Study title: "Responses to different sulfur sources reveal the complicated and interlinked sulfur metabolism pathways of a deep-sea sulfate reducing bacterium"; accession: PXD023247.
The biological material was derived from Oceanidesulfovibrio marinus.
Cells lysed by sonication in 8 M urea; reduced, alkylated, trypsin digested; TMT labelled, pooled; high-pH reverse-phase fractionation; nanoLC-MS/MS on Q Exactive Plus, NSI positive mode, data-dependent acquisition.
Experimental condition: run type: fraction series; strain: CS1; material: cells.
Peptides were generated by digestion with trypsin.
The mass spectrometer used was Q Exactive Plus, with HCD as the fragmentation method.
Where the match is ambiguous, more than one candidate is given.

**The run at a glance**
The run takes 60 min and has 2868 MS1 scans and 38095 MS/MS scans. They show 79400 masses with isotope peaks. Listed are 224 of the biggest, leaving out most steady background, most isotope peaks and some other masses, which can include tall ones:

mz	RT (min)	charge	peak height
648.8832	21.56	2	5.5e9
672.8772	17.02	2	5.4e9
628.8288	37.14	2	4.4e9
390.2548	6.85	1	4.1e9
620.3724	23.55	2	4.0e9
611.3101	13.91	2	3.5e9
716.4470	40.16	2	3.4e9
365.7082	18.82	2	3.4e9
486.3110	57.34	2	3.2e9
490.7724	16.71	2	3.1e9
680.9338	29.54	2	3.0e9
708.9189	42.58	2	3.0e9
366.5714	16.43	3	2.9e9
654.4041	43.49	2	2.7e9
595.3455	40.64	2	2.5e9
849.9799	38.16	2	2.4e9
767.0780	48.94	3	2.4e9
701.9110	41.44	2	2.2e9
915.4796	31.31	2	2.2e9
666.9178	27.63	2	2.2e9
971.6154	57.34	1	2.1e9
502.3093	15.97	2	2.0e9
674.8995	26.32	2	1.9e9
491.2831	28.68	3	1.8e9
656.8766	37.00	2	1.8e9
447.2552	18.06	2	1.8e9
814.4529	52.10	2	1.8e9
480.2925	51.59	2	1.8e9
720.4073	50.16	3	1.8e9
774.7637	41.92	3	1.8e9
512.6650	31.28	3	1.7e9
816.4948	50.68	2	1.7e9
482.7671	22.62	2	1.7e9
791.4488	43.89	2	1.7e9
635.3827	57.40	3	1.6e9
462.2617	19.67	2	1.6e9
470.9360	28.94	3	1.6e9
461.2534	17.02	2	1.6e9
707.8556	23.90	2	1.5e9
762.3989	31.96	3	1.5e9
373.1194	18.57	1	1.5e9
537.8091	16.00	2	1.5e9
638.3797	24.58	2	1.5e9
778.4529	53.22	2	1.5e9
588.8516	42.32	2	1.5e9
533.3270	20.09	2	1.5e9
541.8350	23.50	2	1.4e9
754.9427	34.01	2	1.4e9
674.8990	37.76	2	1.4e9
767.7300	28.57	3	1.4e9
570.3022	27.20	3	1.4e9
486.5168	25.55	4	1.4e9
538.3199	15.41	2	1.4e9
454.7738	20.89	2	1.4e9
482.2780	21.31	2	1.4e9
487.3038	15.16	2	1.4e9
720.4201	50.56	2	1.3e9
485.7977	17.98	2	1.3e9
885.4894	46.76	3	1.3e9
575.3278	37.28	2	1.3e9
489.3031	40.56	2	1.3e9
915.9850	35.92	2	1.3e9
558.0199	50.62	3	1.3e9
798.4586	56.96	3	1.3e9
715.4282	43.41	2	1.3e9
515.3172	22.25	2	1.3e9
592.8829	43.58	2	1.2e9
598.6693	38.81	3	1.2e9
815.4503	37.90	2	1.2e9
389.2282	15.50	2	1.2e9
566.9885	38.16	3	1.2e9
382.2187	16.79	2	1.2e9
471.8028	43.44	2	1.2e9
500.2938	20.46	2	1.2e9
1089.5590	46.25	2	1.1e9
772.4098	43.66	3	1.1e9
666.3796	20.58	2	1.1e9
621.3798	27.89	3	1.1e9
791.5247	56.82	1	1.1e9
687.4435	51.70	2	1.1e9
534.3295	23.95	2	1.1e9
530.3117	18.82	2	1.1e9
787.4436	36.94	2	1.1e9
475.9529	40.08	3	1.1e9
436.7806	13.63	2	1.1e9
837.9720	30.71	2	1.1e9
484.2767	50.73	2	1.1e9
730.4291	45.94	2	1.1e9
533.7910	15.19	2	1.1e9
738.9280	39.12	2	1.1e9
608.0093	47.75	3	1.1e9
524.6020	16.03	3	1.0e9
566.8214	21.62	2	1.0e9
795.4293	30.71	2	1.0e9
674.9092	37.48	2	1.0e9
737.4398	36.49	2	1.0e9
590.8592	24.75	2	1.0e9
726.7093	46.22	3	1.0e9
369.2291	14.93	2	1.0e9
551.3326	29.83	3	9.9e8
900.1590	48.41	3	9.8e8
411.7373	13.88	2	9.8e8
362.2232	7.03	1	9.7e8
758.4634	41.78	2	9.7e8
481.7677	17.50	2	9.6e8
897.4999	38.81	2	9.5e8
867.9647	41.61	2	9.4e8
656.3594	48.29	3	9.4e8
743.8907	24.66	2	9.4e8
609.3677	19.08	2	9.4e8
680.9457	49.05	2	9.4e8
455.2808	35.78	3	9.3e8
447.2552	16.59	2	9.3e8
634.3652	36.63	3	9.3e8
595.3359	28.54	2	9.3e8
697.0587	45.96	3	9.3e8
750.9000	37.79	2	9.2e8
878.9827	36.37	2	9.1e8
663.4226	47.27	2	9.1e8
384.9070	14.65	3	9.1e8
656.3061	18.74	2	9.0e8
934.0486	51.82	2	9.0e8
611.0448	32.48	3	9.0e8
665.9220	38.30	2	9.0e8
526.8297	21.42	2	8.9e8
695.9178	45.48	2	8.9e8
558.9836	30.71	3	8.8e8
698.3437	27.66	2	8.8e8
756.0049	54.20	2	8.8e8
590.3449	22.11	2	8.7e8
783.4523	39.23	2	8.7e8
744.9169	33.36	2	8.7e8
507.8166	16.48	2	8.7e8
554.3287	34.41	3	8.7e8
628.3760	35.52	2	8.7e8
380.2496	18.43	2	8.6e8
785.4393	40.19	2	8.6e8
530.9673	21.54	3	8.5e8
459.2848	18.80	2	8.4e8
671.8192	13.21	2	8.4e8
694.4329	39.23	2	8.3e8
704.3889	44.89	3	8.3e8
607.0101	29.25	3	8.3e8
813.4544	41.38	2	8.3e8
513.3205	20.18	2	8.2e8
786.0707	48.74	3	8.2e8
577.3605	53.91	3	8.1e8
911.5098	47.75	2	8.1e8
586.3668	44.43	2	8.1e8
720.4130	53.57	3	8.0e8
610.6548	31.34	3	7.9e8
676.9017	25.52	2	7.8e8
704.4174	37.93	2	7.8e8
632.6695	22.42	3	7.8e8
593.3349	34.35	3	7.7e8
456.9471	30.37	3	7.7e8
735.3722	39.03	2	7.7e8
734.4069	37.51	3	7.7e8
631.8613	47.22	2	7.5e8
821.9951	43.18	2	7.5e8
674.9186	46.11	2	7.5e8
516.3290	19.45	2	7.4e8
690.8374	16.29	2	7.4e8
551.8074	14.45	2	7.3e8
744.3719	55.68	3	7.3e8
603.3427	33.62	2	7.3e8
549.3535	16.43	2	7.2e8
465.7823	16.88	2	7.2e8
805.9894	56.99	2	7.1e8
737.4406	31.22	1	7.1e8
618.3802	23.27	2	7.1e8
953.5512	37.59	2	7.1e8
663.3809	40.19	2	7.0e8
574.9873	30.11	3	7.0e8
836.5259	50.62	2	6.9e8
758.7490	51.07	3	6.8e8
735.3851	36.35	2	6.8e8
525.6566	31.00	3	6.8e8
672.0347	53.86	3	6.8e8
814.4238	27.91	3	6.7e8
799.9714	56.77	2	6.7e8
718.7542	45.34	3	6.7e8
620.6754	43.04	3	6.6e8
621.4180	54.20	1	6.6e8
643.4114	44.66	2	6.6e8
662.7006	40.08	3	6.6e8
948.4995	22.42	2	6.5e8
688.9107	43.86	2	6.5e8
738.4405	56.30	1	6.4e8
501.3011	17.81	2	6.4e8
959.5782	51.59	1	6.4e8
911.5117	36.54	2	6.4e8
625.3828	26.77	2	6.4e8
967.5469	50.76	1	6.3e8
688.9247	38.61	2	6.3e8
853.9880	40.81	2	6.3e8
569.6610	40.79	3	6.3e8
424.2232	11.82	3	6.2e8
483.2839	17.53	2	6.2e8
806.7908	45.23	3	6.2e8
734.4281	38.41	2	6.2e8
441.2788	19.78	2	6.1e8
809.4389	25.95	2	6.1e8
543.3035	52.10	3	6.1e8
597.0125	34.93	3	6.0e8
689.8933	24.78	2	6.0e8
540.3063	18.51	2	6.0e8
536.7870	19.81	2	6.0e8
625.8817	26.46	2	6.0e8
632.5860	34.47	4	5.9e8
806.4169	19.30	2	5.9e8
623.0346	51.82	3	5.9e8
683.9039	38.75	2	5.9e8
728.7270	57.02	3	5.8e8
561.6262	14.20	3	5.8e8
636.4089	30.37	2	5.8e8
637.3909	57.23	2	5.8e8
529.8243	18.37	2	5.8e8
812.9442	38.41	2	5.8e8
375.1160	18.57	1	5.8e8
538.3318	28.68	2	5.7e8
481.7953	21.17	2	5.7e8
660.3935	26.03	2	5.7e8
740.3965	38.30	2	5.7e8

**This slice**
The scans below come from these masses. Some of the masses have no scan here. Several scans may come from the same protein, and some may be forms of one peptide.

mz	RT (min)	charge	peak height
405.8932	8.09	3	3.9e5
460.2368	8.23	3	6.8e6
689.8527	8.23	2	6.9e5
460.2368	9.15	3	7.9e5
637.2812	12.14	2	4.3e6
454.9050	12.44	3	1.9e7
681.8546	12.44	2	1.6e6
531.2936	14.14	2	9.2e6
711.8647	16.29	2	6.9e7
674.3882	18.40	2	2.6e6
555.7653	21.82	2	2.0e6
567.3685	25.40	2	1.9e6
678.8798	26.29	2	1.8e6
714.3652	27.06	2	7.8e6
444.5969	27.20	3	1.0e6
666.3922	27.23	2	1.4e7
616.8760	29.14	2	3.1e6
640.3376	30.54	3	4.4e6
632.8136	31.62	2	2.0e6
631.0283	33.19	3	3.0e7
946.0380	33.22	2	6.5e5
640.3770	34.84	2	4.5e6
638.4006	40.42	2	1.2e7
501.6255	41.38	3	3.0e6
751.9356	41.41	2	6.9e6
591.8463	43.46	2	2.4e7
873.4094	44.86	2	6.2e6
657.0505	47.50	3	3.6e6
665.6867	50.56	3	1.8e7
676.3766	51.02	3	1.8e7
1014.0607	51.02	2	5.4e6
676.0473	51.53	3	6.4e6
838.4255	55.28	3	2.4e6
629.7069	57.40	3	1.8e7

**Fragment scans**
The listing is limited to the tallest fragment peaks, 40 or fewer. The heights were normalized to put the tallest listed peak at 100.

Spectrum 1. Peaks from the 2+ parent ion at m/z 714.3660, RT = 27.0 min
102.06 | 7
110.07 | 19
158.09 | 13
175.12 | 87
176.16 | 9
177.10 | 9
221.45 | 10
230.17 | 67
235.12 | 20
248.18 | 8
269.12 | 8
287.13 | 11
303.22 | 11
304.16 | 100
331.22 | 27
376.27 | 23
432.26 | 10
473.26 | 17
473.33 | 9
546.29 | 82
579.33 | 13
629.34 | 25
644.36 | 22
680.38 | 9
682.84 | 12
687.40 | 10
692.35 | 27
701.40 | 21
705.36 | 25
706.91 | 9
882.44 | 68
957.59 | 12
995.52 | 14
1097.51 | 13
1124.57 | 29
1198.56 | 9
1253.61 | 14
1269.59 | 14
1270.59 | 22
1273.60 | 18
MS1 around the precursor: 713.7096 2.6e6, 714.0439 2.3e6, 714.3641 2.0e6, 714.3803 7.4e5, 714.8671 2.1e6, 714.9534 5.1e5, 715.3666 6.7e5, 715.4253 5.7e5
Possible sequences:
1. (tmt)-TTFTSDLEER: almost certain, 99%
Fragment annotation: y2 (304.16), y1 (175.12), y4 (546.29), b6 (882.44), whole tag (230.17), b8 (1124.57), b1 (331.22), precursor-H2O++ (705.36), b7 (995.52), b9 (1253.61), b3 (579.33), y9 (1097.51), y1-NH3 (158.09), a1 (303.22), y2-NH3 (287.13), b2 (432.26), b4 (680.38), immonium E (102.06)

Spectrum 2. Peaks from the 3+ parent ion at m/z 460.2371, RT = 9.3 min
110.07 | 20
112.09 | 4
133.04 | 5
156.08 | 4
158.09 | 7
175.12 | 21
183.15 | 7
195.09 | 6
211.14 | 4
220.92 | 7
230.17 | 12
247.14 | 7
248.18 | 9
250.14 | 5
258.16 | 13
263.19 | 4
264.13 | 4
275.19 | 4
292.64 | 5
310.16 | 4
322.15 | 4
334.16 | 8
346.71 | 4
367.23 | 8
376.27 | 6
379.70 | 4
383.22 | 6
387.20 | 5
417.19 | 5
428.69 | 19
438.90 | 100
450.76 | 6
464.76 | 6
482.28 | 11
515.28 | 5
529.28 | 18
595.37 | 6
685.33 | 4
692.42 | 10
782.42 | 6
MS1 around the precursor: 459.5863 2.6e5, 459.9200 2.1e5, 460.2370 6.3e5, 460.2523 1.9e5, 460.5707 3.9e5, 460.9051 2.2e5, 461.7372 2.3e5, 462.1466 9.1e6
Possible sequences:
1. (tmt)-RGEGEGLEM(ox)R: highly likely, 90%
Fragment annotation: precursor-CH4SO+++ (438.90), y1 (175.12), b8++ (529.28), y2-CH4SO (258.16), whole tag (230.17), y1-NH3 (158.09), b7++ (464.76), y3-CH4SO (387.20), b5++ (379.70), y2 (322.15), immonium R-NH3 (112.09)
Another precursor seems to contribute: (tmt)-HC(cam)GTPLVAHR, 3+, precursor 459.59. Ions: y3 (383.22), y4 (482.28), y5 (595.37), b4 (685.33), y6 (692.42)

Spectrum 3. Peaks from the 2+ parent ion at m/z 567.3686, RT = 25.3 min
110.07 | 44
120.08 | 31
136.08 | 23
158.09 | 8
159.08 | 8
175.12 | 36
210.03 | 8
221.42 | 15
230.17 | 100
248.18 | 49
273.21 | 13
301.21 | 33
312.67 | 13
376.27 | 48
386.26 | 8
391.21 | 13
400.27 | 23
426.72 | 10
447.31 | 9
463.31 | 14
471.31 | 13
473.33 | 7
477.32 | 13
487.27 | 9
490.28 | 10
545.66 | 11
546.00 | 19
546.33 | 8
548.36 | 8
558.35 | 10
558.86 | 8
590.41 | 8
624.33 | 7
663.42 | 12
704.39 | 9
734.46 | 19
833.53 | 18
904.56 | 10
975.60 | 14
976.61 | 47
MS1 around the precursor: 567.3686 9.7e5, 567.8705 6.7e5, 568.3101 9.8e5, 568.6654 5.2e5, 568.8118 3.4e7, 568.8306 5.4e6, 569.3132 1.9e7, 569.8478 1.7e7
Possible sequences:
1. (tmt)-AVASLSK(tmt): almost certain, 99%
Fragment annotation: whole tag (230.17), y1 (376.27), b1 (301.21), b2 (400.27), y5 (734.46), y6 (833.53), y2 (463.31), b3 (471.31), a1 (273.21), y4 (663.42)

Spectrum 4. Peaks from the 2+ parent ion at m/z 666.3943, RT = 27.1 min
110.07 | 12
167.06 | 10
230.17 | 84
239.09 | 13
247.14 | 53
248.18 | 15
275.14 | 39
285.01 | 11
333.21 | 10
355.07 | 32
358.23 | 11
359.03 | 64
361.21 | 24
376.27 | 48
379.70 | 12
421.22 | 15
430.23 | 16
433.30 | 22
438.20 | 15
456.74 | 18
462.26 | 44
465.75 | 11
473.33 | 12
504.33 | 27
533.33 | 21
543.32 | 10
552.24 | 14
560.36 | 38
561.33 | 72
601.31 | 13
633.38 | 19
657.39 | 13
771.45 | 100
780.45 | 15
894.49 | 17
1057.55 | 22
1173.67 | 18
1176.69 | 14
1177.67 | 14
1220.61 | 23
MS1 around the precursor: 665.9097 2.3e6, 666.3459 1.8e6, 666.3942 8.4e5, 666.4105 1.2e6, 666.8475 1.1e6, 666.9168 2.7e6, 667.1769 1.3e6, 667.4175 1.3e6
Possible sequences:
1. (tmt)-MTVPNPSK(tmt): almost certain, 99%
Fragment annotation: y5 (771.45), whole tag (230.17), b3 (561.33), y1 (376.27), b2 (462.26), y3 (560.36), b1 (361.21), a3 (533.33), precursor-H2O++ (657.39), a1 (333.21), b3-H2O (543.32)

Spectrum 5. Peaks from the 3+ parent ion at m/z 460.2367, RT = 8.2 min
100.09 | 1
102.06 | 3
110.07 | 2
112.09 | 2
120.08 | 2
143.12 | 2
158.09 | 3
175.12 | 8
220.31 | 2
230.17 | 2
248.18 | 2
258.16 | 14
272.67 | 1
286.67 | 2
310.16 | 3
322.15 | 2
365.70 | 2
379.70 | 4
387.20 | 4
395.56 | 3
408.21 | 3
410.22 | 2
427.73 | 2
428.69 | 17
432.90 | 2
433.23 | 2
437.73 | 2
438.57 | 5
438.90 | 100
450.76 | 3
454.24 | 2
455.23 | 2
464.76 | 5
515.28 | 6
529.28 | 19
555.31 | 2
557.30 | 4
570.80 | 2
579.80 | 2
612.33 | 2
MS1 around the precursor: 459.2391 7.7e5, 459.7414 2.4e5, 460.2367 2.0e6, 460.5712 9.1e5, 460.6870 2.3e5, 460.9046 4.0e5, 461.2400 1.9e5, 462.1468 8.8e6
The same precursor as scan 2. The peaks in common include that scan's b5++, b7++, b8++, y1 and y2.
Possible sequences:
1. (tmt)-RGEGEGLEM(ox)R: almost certain, 99%
Fragment annotation: precursor-CH4SO+++ (438.90), b8++ (529.28), y2-CH4SO (258.16), y1 (175.12), b7++ (464.76), b5++ (379.70), y5-CH4SO (557.30), y3-CH4SO (387.20), y1-NH3 (158.09), immonium E (102.06), b6++ (408.21), immonium R-NH3 (112.09), y2 (322.15), b3-NH3 (555.31), b3++ (286.67), whole tag (230.17), precursor-H2O+++ (454.24), b4-NH3 (612.33)

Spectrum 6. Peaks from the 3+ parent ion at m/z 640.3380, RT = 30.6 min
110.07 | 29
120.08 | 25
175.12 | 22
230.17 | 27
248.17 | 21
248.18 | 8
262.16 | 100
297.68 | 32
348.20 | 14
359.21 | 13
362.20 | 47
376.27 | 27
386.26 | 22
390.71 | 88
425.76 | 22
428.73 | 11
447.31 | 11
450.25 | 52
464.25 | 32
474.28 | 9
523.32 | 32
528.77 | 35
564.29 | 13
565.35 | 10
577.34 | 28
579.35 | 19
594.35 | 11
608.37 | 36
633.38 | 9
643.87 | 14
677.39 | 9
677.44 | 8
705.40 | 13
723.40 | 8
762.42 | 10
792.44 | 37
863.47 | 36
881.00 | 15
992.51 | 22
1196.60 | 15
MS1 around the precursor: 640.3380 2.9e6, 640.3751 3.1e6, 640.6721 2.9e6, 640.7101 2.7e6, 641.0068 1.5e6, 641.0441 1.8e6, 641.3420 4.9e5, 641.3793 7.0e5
Possible sequences:
1. (tmt)-GVHAEGFEASQGFVVR: almost certain, 99%
Fragment annotation: b3++ (262.16), b6++ (390.71), b5++ (362.20), y7 (792.44), y8 (863.47), b8++ (528.77), b4++ (297.68), b7++ (464.25), b3 (523.32), immonium H (110.07), y5 (577.34), whole tag (230.17), immonium F (120.08), b2 (386.26), y1 (175.12), y9 (992.51), y11 (1196.60), y6 (705.40), b9++ (564.29), b4 (594.35), b6-H2O (762.42), b5 (723.40)

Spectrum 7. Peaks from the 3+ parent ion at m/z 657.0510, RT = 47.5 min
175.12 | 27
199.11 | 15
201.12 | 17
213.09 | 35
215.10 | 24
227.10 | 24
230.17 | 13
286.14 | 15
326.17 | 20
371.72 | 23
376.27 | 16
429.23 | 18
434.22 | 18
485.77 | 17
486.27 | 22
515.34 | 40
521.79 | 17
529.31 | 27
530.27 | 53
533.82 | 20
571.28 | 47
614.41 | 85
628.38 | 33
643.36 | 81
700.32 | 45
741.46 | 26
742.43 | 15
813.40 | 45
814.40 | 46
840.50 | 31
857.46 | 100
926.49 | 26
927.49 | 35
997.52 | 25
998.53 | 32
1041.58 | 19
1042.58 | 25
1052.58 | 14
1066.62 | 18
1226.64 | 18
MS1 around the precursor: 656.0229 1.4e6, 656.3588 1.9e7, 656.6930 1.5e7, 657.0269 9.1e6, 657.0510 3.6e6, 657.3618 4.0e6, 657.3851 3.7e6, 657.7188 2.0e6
Possible sequences:
1. (tmt)-IRDLGGSELQRVAIGR: about even, 45%
2. none of these: about even, 55%
Fragment annotation: y5 (515.34), y1 (175.12), whole tag (230.17)

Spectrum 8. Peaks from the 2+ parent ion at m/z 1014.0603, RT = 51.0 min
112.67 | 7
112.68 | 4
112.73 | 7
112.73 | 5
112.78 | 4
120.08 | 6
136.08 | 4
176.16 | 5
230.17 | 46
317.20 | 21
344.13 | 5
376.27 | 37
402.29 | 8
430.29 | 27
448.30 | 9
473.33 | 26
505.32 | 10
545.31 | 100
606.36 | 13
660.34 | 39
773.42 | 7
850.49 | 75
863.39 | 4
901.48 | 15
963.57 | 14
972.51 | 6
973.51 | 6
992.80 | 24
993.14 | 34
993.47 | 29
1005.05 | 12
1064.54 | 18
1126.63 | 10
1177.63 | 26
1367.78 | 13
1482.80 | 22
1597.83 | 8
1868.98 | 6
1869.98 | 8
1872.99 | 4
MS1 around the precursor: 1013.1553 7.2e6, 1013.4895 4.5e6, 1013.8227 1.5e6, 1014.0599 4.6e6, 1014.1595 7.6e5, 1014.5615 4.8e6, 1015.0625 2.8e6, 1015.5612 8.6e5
Possible sequences:
1. (tmt)-SLN(deam)DLQYLPFTEK(tmt): almost certain, 99%
Fragment annotation: b3 (545.31), y5 (850.49), whole tag (230.17), b4 (660.34), y1 (376.27), b2 (430.29), b8 (1177.63), y10 (1482.80), b1 (317.20), b7 (1064.54), b6 (901.48), y6 (963.57), y3 (606.36), y9 (1367.78), precursor-H2O++ (1005.05), y2 (505.32), y7 (1126.63), y11 (1597.83), a2 (402.29), b5 (773.42), immonium F (120.08), immonium Y (136.08)

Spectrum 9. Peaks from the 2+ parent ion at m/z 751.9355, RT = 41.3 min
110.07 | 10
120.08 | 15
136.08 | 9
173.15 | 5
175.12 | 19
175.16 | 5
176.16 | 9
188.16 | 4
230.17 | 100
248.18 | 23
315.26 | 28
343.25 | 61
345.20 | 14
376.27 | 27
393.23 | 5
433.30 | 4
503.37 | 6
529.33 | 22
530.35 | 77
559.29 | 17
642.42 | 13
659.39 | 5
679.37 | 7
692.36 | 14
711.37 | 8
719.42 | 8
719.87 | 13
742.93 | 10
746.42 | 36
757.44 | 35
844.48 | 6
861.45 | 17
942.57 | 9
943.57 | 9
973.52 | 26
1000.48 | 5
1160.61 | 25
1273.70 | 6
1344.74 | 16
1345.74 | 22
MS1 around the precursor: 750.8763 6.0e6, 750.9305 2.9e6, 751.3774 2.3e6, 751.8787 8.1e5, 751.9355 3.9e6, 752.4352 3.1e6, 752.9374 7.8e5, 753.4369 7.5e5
Possible sequences:
1. (tmt)-IWLDSEPGK(tmt): almost certain, 99%
Fragment annotation: whole tag (230.17), y3 (530.35), b1 (343.25), y5 (746.42), b4 (757.44), a1 (315.26), y1 (376.27), b6 (973.52), y8 (1160.61), b2 (529.33), y6 (861.45), b3 (642.42), precursor-H2O++ (742.93), b5 (844.48), y4 (659.39), y2 (433.30)

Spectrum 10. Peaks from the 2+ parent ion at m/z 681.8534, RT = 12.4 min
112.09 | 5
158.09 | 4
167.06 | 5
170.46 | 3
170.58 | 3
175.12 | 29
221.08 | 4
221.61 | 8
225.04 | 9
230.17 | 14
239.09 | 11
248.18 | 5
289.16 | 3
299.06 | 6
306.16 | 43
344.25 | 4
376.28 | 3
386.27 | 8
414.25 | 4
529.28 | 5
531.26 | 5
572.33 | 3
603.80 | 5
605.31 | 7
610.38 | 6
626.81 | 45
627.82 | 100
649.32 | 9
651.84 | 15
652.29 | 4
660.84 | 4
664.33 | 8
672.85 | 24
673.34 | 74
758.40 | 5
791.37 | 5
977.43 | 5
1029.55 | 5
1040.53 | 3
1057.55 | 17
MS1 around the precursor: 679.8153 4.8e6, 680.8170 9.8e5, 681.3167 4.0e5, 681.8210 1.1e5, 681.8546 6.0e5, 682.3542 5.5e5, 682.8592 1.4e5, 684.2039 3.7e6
Relative to scan 5, this peptide measures about 16.00 Da lighter. Shared peaks include that scan's b8++ and y1. Moved by the same mass: that scan's y2 to 306.16.
Possible sequences:
1. (tmt)-RGEGEGLEMR: almost certain, 99%
Fragment annotation: precursor-NH3++ (673.34), y2 (306.16), y1 (175.12), precursor-H2O++ (672.85), b8 (1057.55), whole tag (230.17), b1 (386.27), y5 (605.31), b5 (758.40), y7 (791.37), immonium R-NH3 (112.09), y4-NH3 (531.26), a8 (1029.55), b8++ (529.28), y9 (977.43), y1-NH3 (158.09), b3 (572.33), b8-NH3 (1040.53)

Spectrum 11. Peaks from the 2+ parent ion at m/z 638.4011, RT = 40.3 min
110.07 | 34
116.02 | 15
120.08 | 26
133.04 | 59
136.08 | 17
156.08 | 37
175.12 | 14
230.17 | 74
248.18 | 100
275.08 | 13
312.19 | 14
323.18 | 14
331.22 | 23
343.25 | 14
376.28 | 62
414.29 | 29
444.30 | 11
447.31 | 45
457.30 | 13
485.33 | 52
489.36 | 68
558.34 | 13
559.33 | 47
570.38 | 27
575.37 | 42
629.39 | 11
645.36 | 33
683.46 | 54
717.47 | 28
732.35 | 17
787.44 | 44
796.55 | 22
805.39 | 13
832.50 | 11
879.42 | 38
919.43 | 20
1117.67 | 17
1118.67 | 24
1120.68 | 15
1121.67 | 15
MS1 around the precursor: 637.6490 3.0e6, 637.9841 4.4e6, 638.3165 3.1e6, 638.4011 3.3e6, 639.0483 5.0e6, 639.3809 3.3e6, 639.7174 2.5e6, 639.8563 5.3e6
Possible sequences:
1. (tmt)-TIDIDLK(tmt): almost certain, 98%
Fragment annotation: whole tag (230.17), y2 (489.36), y1 (376.28), b3 (559.33), b5 (787.44), y4 (717.47), b1 (331.22), precursor-H2O++ (629.39), b2 (444.30), y5 (832.50)

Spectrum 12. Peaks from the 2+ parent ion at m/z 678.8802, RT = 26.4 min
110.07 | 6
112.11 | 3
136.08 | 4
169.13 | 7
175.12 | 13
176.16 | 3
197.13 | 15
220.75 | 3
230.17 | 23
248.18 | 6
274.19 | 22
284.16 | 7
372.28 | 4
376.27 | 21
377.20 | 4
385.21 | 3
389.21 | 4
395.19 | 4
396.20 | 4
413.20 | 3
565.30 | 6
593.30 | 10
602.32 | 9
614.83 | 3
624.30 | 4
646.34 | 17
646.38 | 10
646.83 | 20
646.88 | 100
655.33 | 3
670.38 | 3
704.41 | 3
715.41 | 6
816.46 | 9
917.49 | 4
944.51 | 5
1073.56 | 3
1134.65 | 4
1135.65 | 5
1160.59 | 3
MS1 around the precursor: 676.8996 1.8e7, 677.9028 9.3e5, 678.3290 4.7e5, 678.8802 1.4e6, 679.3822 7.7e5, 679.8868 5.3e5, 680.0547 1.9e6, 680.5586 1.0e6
Possible sequences:
1. (tmt)-M(ox)IYNVDK(tmt): highly likely, 90%
Fragment annotation: precursor-CH4SO++ (646.88), whole tag (230.17), y1 (376.27), b1 (377.20), b6-CH4SO (917.49), immonium Y (136.08), precursor-NH3++ (670.38), y4 (704.41)

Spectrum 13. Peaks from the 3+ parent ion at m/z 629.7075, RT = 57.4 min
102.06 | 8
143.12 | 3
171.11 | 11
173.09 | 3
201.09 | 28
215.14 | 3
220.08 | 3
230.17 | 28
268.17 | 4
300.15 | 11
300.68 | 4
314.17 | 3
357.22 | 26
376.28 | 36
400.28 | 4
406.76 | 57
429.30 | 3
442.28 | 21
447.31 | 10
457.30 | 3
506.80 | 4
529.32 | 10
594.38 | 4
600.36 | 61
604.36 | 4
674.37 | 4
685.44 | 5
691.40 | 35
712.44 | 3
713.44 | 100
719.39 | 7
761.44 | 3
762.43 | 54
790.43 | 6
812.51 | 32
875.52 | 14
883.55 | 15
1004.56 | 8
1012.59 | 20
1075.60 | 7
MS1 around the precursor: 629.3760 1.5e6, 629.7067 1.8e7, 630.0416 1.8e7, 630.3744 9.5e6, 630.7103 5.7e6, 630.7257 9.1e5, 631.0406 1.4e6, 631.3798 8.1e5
Possible sequences:
1. (tmt)-GLEALLGAQ(deam)AEGLGK(tmt) via the M+1 peak: about even, 60%
2. none of these: about even, 40%
Fragment annotation: b5 (713.44), b4 (600.36), y1 (376.28), whole tag (230.17), b7 (883.55), int(EGL) (300.15), b3 (529.32), immonium E (102.06), a5 (685.44), b2 (400.28), int(LEA) (314.17)

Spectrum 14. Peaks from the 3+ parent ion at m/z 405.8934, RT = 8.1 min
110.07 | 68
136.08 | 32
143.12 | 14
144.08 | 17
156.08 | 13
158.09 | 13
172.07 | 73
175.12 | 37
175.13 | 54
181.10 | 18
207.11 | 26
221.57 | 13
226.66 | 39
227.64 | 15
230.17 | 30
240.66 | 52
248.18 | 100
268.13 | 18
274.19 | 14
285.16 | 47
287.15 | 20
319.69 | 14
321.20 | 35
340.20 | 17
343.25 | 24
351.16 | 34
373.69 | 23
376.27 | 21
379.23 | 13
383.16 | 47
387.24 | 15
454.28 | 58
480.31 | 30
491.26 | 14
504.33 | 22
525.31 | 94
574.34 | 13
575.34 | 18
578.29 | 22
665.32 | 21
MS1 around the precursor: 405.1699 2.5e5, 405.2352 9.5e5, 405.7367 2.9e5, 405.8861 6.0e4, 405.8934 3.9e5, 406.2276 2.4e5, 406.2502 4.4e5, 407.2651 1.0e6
Possible sequences:
1. (tmt)-LHASSGTTGR: almost certain, 99%
Fragment annotation: immonium H (110.07), b2++ (240.66), y1 (175.12), b2 (480.31), whole tag (230.17), b1 (343.25), y6 (578.29), y7 (665.32), y5 (491.26), b4++ (319.69), y1-NH3 (158.09)

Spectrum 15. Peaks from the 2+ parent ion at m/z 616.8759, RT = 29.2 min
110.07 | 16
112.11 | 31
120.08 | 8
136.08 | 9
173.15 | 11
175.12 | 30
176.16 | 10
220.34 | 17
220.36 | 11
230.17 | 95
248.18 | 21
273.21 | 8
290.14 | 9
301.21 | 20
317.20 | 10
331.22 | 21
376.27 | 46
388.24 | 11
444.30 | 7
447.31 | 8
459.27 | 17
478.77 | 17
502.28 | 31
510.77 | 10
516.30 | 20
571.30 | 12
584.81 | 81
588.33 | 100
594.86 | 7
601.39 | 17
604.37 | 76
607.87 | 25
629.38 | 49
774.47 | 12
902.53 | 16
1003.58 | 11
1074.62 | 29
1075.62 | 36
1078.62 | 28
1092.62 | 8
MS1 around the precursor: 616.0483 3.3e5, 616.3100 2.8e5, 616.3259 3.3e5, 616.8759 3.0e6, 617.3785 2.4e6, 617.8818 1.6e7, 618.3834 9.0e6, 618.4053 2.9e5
Possible sequences:
1. (tmt)-TGAGLPMK(tmt): almost certain, 99%
Fragment annotation: whole tag (230.17), y3 (604.37), b5 (629.38), y1 (376.27), precursor-H2O++ (607.87), b1 (331.22), b4 (516.30), b3 (459.27), a5 (601.39), y7 (902.53), y5 (774.47), b2 (388.24)

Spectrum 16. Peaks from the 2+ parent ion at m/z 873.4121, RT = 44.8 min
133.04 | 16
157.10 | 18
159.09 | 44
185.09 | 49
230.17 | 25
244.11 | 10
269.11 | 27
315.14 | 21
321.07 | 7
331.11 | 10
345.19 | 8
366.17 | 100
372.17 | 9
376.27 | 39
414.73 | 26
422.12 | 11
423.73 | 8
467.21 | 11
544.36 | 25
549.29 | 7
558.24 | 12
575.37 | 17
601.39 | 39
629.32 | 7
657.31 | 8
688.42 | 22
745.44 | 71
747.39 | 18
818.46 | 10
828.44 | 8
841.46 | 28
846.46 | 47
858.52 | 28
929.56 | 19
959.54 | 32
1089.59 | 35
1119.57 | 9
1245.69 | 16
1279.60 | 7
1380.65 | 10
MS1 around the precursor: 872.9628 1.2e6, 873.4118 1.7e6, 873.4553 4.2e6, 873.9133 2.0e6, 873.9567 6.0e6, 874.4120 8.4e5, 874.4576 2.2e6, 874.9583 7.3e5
Possible sequences:
1. (tmt)-DFGPTVIC(cam)C(cam)TPSY: almost certain, 99%
Fragment annotation: y3 (366.17), b6 (846.46), b7 (959.54), y2 (269.11), whole tag (230.17), b5 (747.39), immonium C(cam) (133.04), y4 (467.21), int(C(cam)C(cam)T) (422.12), b10 (1380.65), a6 (818.46), b8 (1119.57), b1 (345.19), b6-H2O (828.44), b9 (1279.60), b3 (549.29)

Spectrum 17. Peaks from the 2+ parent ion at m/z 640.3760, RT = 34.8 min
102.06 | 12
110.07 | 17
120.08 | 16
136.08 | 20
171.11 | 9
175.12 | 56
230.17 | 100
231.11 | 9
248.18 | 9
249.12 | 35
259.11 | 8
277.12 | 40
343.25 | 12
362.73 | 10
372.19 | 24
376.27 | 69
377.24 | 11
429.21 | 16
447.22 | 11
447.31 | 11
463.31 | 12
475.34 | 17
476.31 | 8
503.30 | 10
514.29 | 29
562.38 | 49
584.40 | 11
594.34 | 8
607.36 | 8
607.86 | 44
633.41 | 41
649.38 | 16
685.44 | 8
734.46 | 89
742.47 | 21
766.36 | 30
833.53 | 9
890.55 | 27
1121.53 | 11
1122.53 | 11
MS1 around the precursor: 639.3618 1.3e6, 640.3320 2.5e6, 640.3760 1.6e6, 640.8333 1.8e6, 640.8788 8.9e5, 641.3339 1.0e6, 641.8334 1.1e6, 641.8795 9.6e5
Possible sequences:
1. EFLGVTASVK(tmt): almost certain, 99%
Fragment annotation: whole tag (230.17), y5 (734.46), y1 (376.27), y3 (562.38), y4 (633.41), b2 (277.12), a2 (249.12), y7 (890.55), b3-H2O (372.19), y2 (475.34), b4-H2O (429.21), immonium F (120.08), a1 (102.06), b4 (447.22), y6 (833.53), int(LG) (171.11), b2-H2O (259.11)

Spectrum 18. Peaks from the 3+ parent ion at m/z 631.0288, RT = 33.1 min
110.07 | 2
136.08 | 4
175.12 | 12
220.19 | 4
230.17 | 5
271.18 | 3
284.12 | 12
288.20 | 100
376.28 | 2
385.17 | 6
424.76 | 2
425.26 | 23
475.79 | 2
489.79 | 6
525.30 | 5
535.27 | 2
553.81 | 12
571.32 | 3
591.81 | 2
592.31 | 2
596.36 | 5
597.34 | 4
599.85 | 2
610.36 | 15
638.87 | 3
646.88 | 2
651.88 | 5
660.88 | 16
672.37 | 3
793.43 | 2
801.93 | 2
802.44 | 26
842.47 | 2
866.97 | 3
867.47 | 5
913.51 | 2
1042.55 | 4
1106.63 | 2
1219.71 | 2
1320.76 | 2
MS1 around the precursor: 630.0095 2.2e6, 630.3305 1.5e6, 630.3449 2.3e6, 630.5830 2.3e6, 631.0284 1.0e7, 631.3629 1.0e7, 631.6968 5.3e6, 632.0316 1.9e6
Possible sequences:
1. (tmt)-K(tmt)FDEAGITPADIR: almost certain, 99%
Fragment annotation: y2 (288.20), b11++ (802.44), b3++ (425.26), b8++ (660.88), b7++ (610.36), int(PAD) (284.12), b6++ (553.81), y1 (175.12), int(TPAD) (385.17), b4++ (489.79), b8-H2O++ (651.88), whole tag (230.17), b5++ (525.30), y10 (1042.55), y5 (571.32), y2-NH3 (271.18), y6 (672.37), b7 (1219.71), y8 (842.47), b11-H2O++ (793.43), b8 (1320.76), y9 (913.51), b6 (1106.63)

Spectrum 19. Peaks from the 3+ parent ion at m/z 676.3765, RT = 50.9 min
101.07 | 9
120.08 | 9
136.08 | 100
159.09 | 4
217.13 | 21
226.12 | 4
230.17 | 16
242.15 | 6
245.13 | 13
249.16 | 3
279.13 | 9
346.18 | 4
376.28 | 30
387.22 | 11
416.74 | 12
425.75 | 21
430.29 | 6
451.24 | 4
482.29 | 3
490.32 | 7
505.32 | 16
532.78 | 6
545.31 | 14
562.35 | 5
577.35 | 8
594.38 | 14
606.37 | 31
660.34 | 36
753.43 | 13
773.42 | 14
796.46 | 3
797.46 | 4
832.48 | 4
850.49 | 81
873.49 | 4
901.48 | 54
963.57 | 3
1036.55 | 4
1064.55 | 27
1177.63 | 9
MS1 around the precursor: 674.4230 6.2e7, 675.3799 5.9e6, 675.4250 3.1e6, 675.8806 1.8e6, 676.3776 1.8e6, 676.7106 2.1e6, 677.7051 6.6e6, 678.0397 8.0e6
Same neutral mass as scan 8, in a different charge state and at about the same time. The peaks in common include that scan's b6, b7, b8, y1, y2, y3, y5 and y6.
Possible sequences:
1. (tmt)-SLN(deam)DLQYLPFTEK(tmt): almost certain, 99%
Fragment annotation: immonium Y (136.08), y5 (850.49), b6 (901.48), b4 (660.34), y3 (606.37), y1 (376.28), b7 (1064.55), y5++ (425.75), int(PF-CO) (217.13), whole tag (230.17), y2 (505.32), b5 (773.42), b3 (545.31), y4 (753.43), int(PF) (245.13), y5-H2O++ (416.74), immonium F (120.08), b8 (1177.63), immonium Q (101.07), int(LQ) (242.15), b2 (430.29), a7 (1036.55), a6 (873.49), y5-H2O (832.48), int(PFT) (346.18), y6++ (482.29), y6 (963.57)

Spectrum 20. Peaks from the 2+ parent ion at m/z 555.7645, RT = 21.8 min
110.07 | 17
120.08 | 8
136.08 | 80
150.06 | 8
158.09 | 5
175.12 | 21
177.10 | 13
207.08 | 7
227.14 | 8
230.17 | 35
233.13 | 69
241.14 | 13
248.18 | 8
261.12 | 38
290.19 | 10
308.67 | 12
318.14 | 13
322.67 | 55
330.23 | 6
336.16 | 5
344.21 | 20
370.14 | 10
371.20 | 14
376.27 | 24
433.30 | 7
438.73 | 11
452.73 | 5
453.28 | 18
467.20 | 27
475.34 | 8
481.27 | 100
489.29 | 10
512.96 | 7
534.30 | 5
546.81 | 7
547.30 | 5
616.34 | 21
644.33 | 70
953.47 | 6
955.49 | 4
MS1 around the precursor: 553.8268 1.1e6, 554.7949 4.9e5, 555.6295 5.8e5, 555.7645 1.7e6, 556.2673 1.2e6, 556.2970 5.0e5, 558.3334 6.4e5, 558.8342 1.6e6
Possible sequences:
1. (tmt)-NHYPYGM: almost certain, 99%
Fragment annotation: b2 (481.27), immonium Y (136.08), b3 (644.33), int(YP-CO) (233.13), int(YP) (261.12), whole tag (230.17), y4 (467.20), a3 (616.34), b1 (344.21), a2 (453.28), immonium H (110.07), b4++ (371.20), int(PYG) (318.14), y3 (370.14), y1 (150.06), y2 (207.08), b5++ (452.73)

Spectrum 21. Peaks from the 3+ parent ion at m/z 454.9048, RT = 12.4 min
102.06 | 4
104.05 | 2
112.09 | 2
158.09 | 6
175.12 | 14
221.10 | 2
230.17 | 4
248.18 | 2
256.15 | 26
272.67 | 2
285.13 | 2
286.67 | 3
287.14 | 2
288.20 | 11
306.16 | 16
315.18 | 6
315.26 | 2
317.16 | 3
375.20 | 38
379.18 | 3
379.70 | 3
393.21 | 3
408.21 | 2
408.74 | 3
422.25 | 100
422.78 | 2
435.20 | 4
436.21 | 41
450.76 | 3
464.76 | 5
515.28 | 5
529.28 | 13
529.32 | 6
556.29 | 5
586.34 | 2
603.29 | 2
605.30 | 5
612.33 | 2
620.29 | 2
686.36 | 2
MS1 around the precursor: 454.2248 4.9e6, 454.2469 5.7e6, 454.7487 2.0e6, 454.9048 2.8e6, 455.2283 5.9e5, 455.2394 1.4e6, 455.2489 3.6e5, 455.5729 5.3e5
Same neutral mass as scan 10, in a different charge state and at about the same time. Shared peaks include that scan's b8++, y1, y2 and y5.
Possible sequences:
1. (tmt)-RGEGEGLEMR: almost certain, 99%
Fragment annotation: y2 (306.16), y1 (175.12), b8++ (529.28), y1-NH3 (158.09), b7++ (464.76), y5 (605.30), immonium E (102.06), y3 (435.20), whole tag (230.17), b5++ (379.70), b3++ (286.67), immonium M (104.05), immonium R-NH3 (112.09), b4-NH3 (612.33), b6++ (408.21)

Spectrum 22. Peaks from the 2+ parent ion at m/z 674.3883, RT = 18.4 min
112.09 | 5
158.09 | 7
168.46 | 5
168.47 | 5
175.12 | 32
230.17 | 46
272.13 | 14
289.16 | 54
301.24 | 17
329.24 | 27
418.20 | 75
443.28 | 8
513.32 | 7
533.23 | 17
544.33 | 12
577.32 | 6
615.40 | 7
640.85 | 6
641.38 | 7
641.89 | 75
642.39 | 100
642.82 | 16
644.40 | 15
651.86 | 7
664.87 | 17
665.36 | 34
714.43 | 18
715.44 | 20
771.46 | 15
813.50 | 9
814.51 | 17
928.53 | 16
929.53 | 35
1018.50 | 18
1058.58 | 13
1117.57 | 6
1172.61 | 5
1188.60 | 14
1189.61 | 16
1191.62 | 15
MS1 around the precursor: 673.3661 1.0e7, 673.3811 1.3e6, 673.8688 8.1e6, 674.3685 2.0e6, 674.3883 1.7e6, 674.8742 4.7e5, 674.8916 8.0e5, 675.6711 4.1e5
Possible sequences:
1. (tmt)-M(ox)TVPNPSK(tmt): about even, 45%
2. (tmt)-MSAGAARARAR via the M+1 peak: less likely, 20%
3. none of these: less likely, 35%
Fragment annotation (first sequence): precursor-CH4SO++ (642.39), whole tag (230.17), y5 (771.46), b3-CH4SO (513.32), b3 (577.32)
Another precursor seems to contribute: (tmt)-VNTVAVNENR, 2+, precursor 672.88. Ions: y1 (175.12), y2 (289.16), y3 (418.20), b2 (443.28), b3 (544.33), b5 (714.43), b6 (813.50)

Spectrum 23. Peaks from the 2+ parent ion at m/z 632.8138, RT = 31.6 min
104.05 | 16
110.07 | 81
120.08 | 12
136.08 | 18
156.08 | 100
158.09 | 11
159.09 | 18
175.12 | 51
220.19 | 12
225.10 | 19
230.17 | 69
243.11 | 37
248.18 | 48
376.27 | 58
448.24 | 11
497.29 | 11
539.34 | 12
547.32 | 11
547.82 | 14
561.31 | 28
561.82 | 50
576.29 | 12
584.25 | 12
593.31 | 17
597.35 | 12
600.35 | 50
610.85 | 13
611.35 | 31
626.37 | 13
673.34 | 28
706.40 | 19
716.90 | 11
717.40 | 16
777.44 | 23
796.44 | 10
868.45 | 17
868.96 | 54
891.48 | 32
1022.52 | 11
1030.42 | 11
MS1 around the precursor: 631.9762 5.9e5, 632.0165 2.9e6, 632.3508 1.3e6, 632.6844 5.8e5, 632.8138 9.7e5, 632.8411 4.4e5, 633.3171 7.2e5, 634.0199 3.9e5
Possible sequences:
1. (tmt)-SEFLANMSH: almost certain, 99%
Fragment annotation: y1 (156.08), immonium H (110.07), whole tag (230.17), y2 (243.11), b6 (891.48), b5 (777.44), b4 (706.40), y2-H2O (225.10), b3 (593.31), immonium M (104.05), immonium F (120.08), b7 (1022.52)

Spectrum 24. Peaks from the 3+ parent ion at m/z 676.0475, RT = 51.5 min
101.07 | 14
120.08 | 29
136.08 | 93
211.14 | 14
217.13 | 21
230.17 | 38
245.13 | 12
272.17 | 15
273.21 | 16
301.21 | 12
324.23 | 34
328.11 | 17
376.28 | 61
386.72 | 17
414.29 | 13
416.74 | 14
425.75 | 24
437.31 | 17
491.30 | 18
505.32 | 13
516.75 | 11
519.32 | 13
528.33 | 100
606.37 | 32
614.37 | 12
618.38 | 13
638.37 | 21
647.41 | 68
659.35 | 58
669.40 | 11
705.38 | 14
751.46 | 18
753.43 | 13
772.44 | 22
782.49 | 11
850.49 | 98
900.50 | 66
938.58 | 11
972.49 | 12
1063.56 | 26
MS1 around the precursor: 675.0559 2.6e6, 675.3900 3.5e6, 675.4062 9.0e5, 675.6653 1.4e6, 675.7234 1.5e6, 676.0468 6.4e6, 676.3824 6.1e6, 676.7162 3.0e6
Relative to scan 8, this peptide measures about 0.99 Da lighter. The peaks in common include that scan's y1, y2, y3 and y5. Shifted by that mass: scan 8's b4 to 659.35, b5 to 772.44, b6 to 900.50, b7 to 1063.56.
Possible sequences:
1. (tmt)-SLNDLQYLPFTEK(tmt): almost certain, 99%
Fragment annotation: y5 (850.49), immonium Y (136.08), b6 (900.50), y1 (376.28), b4 (659.35), whole tag (230.17), y3 (606.37), immonium F (120.08), b7 (1063.56), y5++ (425.75), b5 (772.44), int(PF-CO) (217.13), int(LP) (211.14), immonium Q (101.07), y5-H2O++ (416.74), y2 (505.32), y4 (753.43), int(PF) (245.13)

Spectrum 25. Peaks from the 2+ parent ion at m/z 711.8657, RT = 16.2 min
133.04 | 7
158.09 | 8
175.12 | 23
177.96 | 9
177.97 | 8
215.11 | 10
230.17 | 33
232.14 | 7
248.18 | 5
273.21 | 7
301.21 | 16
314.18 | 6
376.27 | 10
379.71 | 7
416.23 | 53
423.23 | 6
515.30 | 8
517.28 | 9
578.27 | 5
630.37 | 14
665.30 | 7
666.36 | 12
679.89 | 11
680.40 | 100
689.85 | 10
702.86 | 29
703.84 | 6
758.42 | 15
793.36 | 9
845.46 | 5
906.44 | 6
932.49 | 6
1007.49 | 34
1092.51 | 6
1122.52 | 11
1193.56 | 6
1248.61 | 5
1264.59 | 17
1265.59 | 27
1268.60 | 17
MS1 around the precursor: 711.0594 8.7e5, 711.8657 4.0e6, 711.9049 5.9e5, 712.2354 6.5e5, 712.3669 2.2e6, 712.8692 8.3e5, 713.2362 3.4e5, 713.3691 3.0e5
Possible sequences:
1. (tmt)-ADTLQSSC(cam)VGR: almost certain, 99%
Fragment annotation: b2 (416.23), y9 (1007.49), whole tag (230.17), precursor-H2O++ (702.86), y1 (175.12), b1 (301.21), b5 (758.42), b4 (630.37), y10 (1122.52), y2-NH3 (215.11), y7 (793.36), b3 (517.28), y1-NH3 (158.09), immonium C(cam) (133.04), a1 (273.21), y6 (665.30), y2 (232.14), b7 (932.49), y3-NH3 (314.18), y8 (906.44), b8 (1092.51), y5 (578.27), b10 (1248.61)

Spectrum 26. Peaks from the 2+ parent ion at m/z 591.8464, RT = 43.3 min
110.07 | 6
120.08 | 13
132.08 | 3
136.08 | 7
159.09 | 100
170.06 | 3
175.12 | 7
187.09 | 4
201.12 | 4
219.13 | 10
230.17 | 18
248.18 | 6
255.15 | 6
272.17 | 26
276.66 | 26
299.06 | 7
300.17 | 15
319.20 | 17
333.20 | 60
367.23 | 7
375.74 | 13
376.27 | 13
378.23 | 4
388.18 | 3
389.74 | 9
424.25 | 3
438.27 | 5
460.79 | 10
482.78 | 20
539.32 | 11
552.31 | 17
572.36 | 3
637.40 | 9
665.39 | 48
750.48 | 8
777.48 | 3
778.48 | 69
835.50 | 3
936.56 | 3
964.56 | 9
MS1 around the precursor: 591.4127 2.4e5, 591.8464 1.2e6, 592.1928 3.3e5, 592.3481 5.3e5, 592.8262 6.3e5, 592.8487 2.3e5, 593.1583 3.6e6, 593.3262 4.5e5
Possible sequences:
1. (tmt)-HANLIWLS: almost certain, 99%
Fragment annotation: immonium W (159.09), b5 (778.48), b4++ (333.20), b4 (665.39), int(IW-CO) (272.17), b6++ (482.78), whole tag (230.17), b3 (552.31), int(IW) (300.17), b7++ (539.32), y2 (219.13), b6 (964.56), b5++ (389.74), a4 (637.40), a5 (750.48), b1 (367.23), immonium H (110.07), b2 (438.27), y2-H2O (201.12), a6 (936.56)

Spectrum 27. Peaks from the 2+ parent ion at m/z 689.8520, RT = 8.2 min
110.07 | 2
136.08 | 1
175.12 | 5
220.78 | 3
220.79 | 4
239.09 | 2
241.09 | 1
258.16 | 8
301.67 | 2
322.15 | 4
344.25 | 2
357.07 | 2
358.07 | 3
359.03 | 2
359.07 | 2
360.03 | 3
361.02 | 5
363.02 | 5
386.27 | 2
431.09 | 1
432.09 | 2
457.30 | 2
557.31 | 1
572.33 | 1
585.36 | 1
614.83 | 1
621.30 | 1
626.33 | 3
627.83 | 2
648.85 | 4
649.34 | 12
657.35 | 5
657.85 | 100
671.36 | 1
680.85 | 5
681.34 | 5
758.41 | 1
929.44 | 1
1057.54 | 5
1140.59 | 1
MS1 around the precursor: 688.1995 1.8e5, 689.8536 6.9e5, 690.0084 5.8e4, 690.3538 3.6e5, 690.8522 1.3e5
Compared with scan 21, this peptide measures about 16.00 Da heavier. The peaks in common include scan 21's y1. Moved by the same mass: scan 21's y2 to 322.15, y5 to 621.30.
Possible sequences:
1. (tmt)-RGEGEGLEM(ox)R: highly likely, 90%
Fragment annotation: precursor-CH4SO++ (657.85), y2-CH4SO (258.16), b8 (1057.54), precursor-NH3++ (681.34), y1 (175.12), precursor-H2O++ (680.85), y2 (322.15), b1 (386.27), b3 (572.33), y5 (621.30), y5-CH4SO (557.31), y9-CH4SO (929.44), b5 (758.41)

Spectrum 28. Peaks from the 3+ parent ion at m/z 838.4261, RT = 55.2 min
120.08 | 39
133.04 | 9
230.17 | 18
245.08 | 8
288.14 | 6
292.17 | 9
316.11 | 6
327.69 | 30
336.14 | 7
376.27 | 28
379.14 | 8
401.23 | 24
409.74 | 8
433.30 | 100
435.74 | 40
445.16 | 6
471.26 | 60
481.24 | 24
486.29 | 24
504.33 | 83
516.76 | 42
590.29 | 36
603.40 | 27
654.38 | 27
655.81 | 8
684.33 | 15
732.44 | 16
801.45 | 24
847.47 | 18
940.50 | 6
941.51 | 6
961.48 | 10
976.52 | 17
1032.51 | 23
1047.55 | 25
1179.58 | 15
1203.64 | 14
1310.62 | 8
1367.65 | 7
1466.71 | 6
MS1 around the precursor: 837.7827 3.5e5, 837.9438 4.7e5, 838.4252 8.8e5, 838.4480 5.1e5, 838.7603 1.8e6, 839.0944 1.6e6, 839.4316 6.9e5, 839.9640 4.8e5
Possible sequences:
1. (tmt)-AANPAFC(cam)AFMGVAEDEVAGK(tmt): almost certain, 99%
Fragment annotation: y2 (433.30), y3 (504.33), immonium F (120.08), y1 (376.27), b5 (654.38), y4 (603.40), y8 (1047.55), b3 (486.29), b6 (801.45), b8 (1032.51), whole tag (230.17), y6 (847.47), y7 (976.52), y5 (732.44), b9 (1179.58), y10 (1203.64), b7 (961.48), immonium C(cam) (133.04), b10 (1310.62), int(AFC(cam)) (379.14), int(ED) (245.08), int(FMG) (336.14), b11 (1367.65), b12 (1466.71), int(AEDE) (445.16), int(AED) (316.11), int(MGV) (288.14)

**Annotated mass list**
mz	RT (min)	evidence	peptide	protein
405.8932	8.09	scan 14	(tmt)-LHASSGTTGR	Phenylacetate-coenzyme A ligase (A0ABX6NE47)
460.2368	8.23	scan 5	(tmt)-RGEGEGLEM(ox)R	Flotillin family protein (A0ABX6NIV4)
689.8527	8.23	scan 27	(tmt)-RGEGEGLEM(ox)R	Flotillin family protein (A0ABX6NIV4)
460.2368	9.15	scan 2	(tmt)-RGEGEGLEM(ox)R	Flotillin family protein (A0ABX6NIV4)
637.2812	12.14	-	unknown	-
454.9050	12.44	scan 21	(tmt)-RGEGEGLEMR	Flotillin family protein (A0ABX6NIV4)
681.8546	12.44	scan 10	(tmt)-RGEGEGLEMR	Flotillin family protein (A0ABX6NIV4)
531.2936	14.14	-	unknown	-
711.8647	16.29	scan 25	(tmt)-ADTLQSSC(cam)VGR	Sensory/regulatory protein RpfC (A0A6P1ZMH7)
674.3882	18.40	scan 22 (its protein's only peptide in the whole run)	(tmt)-M(ox)TVPNPSK(tmt) (only a guess)	Cobalamin biosynthesis protein CbiG (A0A6P1ZE18), if the peptide is right (rests on one peptide)
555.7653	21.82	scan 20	(tmt)-NHYPYGM	Phenylacetate-coenzyme A ligase (A0ABX6NE47)
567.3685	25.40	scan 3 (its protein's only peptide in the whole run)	(tmt)-AVASLSK(tmt)	Response regulator (A0A6P1ZIW8) (rests on one peptide)
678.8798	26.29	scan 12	(tmt)-M(ox)IYNVDK(tmt)	Phenylacetate-coenzyme A ligase (A0ABX6NE47)
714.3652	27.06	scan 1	(tmt)-TTFTSDLEER	Sensory/regulatory protein RpfC (A0A6P1ZMH7)
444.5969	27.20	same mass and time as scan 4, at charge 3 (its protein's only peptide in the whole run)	(tmt)-MTVPNPSK(tmt)	Cobalamin biosynthesis protein CbiG (A0A6P1ZE18) (rests on one peptide)
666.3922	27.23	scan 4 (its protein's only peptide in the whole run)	(tmt)-MTVPNPSK(tmt)	Cobalamin biosynthesis protein CbiG (A0A6P1ZE18) (rests on one peptide)
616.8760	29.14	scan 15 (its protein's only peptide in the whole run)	(tmt)-TGAGLPMK(tmt)	Methylated-DNA--protein-cysteine methyltransferase (A0A6P1ZLX9) (rests on one peptide)
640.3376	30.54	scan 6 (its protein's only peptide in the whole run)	(tmt)-GVHAEGFEASQGFVVR	GIY-YIG nuclease family protein (A0ABX6NEX2) (rests on one peptide)
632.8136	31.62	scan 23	(tmt)-SEFLANMSH	Sensory/regulatory protein RpfC (A0A6P1ZMH7)
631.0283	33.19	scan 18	(tmt)-K(tmt)FDEAGITPADIR	Phenylacetate-coenzyme A ligase (A0ABX6NE47)
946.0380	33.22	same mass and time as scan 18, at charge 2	(tmt)-K(tmt)FDEAGITPADIR	Phenylacetate-coenzyme A ligase (A0ABX6NE47)
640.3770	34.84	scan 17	EFLGVTASVK(tmt)	Phenylacetate-coenzyme A ligase (A0ABX6NE47)
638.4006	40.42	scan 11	(tmt)-TIDIDLK(tmt)	Flotillin family protein (A0ABX6NIV4)
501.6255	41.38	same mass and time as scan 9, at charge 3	(tmt)-IWLDSEPGK(tmt)	Sensory/regulatory protein RpfC (A0A6P1ZMH7)
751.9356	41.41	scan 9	(tmt)-IWLDSEPGK(tmt)	Sensory/regulatory protein RpfC (A0A6P1ZMH7)
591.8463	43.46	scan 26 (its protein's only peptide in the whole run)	(tmt)-HANLIWLS	Laccase domain-containing protein (A0ABX6NID2) (rests on one peptide)
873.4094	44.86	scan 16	(tmt)-DFGPTVIC(cam)C(cam)TPSY	Phenylacetate-coenzyme A ligase (A0ABX6NE47)
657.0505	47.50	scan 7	(tmt)-IRDLGGSELQRVAIGR (only a guess)	-
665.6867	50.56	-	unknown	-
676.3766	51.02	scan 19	(tmt)-SLN(deam)DLQYLPFTEK(tmt)	Phenylacetate-coenzyme A ligase (A0ABX6NE47)
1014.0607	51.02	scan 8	(tmt)-SLN(deam)DLQYLPFTEK(tmt)	Phenylacetate-coenzyme A ligase (A0ABX6NE47)
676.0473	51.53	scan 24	(tmt)-SLNDLQYLPFTEK(tmt)	Phenylacetate-coenzyme A ligase (A0ABX6NE47)
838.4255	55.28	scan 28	(tmt)-AANPAFC(cam)AFMGVAEDEVAGK(tmt)	Sensory/regulatory protein RpfC (A0A6P1ZMH7)
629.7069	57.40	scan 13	(tmt)-GLEALLGAQ(deam)AEGLGK(tmt) via the M+1 peak (uncertain)	Flotillin family protein (A0ABX6NIV4), if the peptide is right

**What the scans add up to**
- Scans 1, 9, 23, 25 and 28: 5 peptides of Sensory/regulatory protein RpfC (DQK91_00785, A0A6P1ZMH7). These scans cover residues 223-233, 355-374, 468-476, 679-687 and 915-924 of its 1008 residues.
- Scans 2, 5, 10, 11, 21 and 27: 2 peptides of Flotillin family protein (E8L03_11735, A0ABX6NIV4). These scans cover residues 84-90 and 388-397 of its 532 residues. Scan 13 may belong here too.
- Scans 8, 12, 14, 16, 17, 18, 19, 20 and 24: 7 peptides of Phenylacetate-coenzyme A ligase (E8L03_02535, A0ABX6NE47). These scans cover residues 1-7, 40-65, 70-76, 87-96, 172-184 and 401-410 of its 433 residues.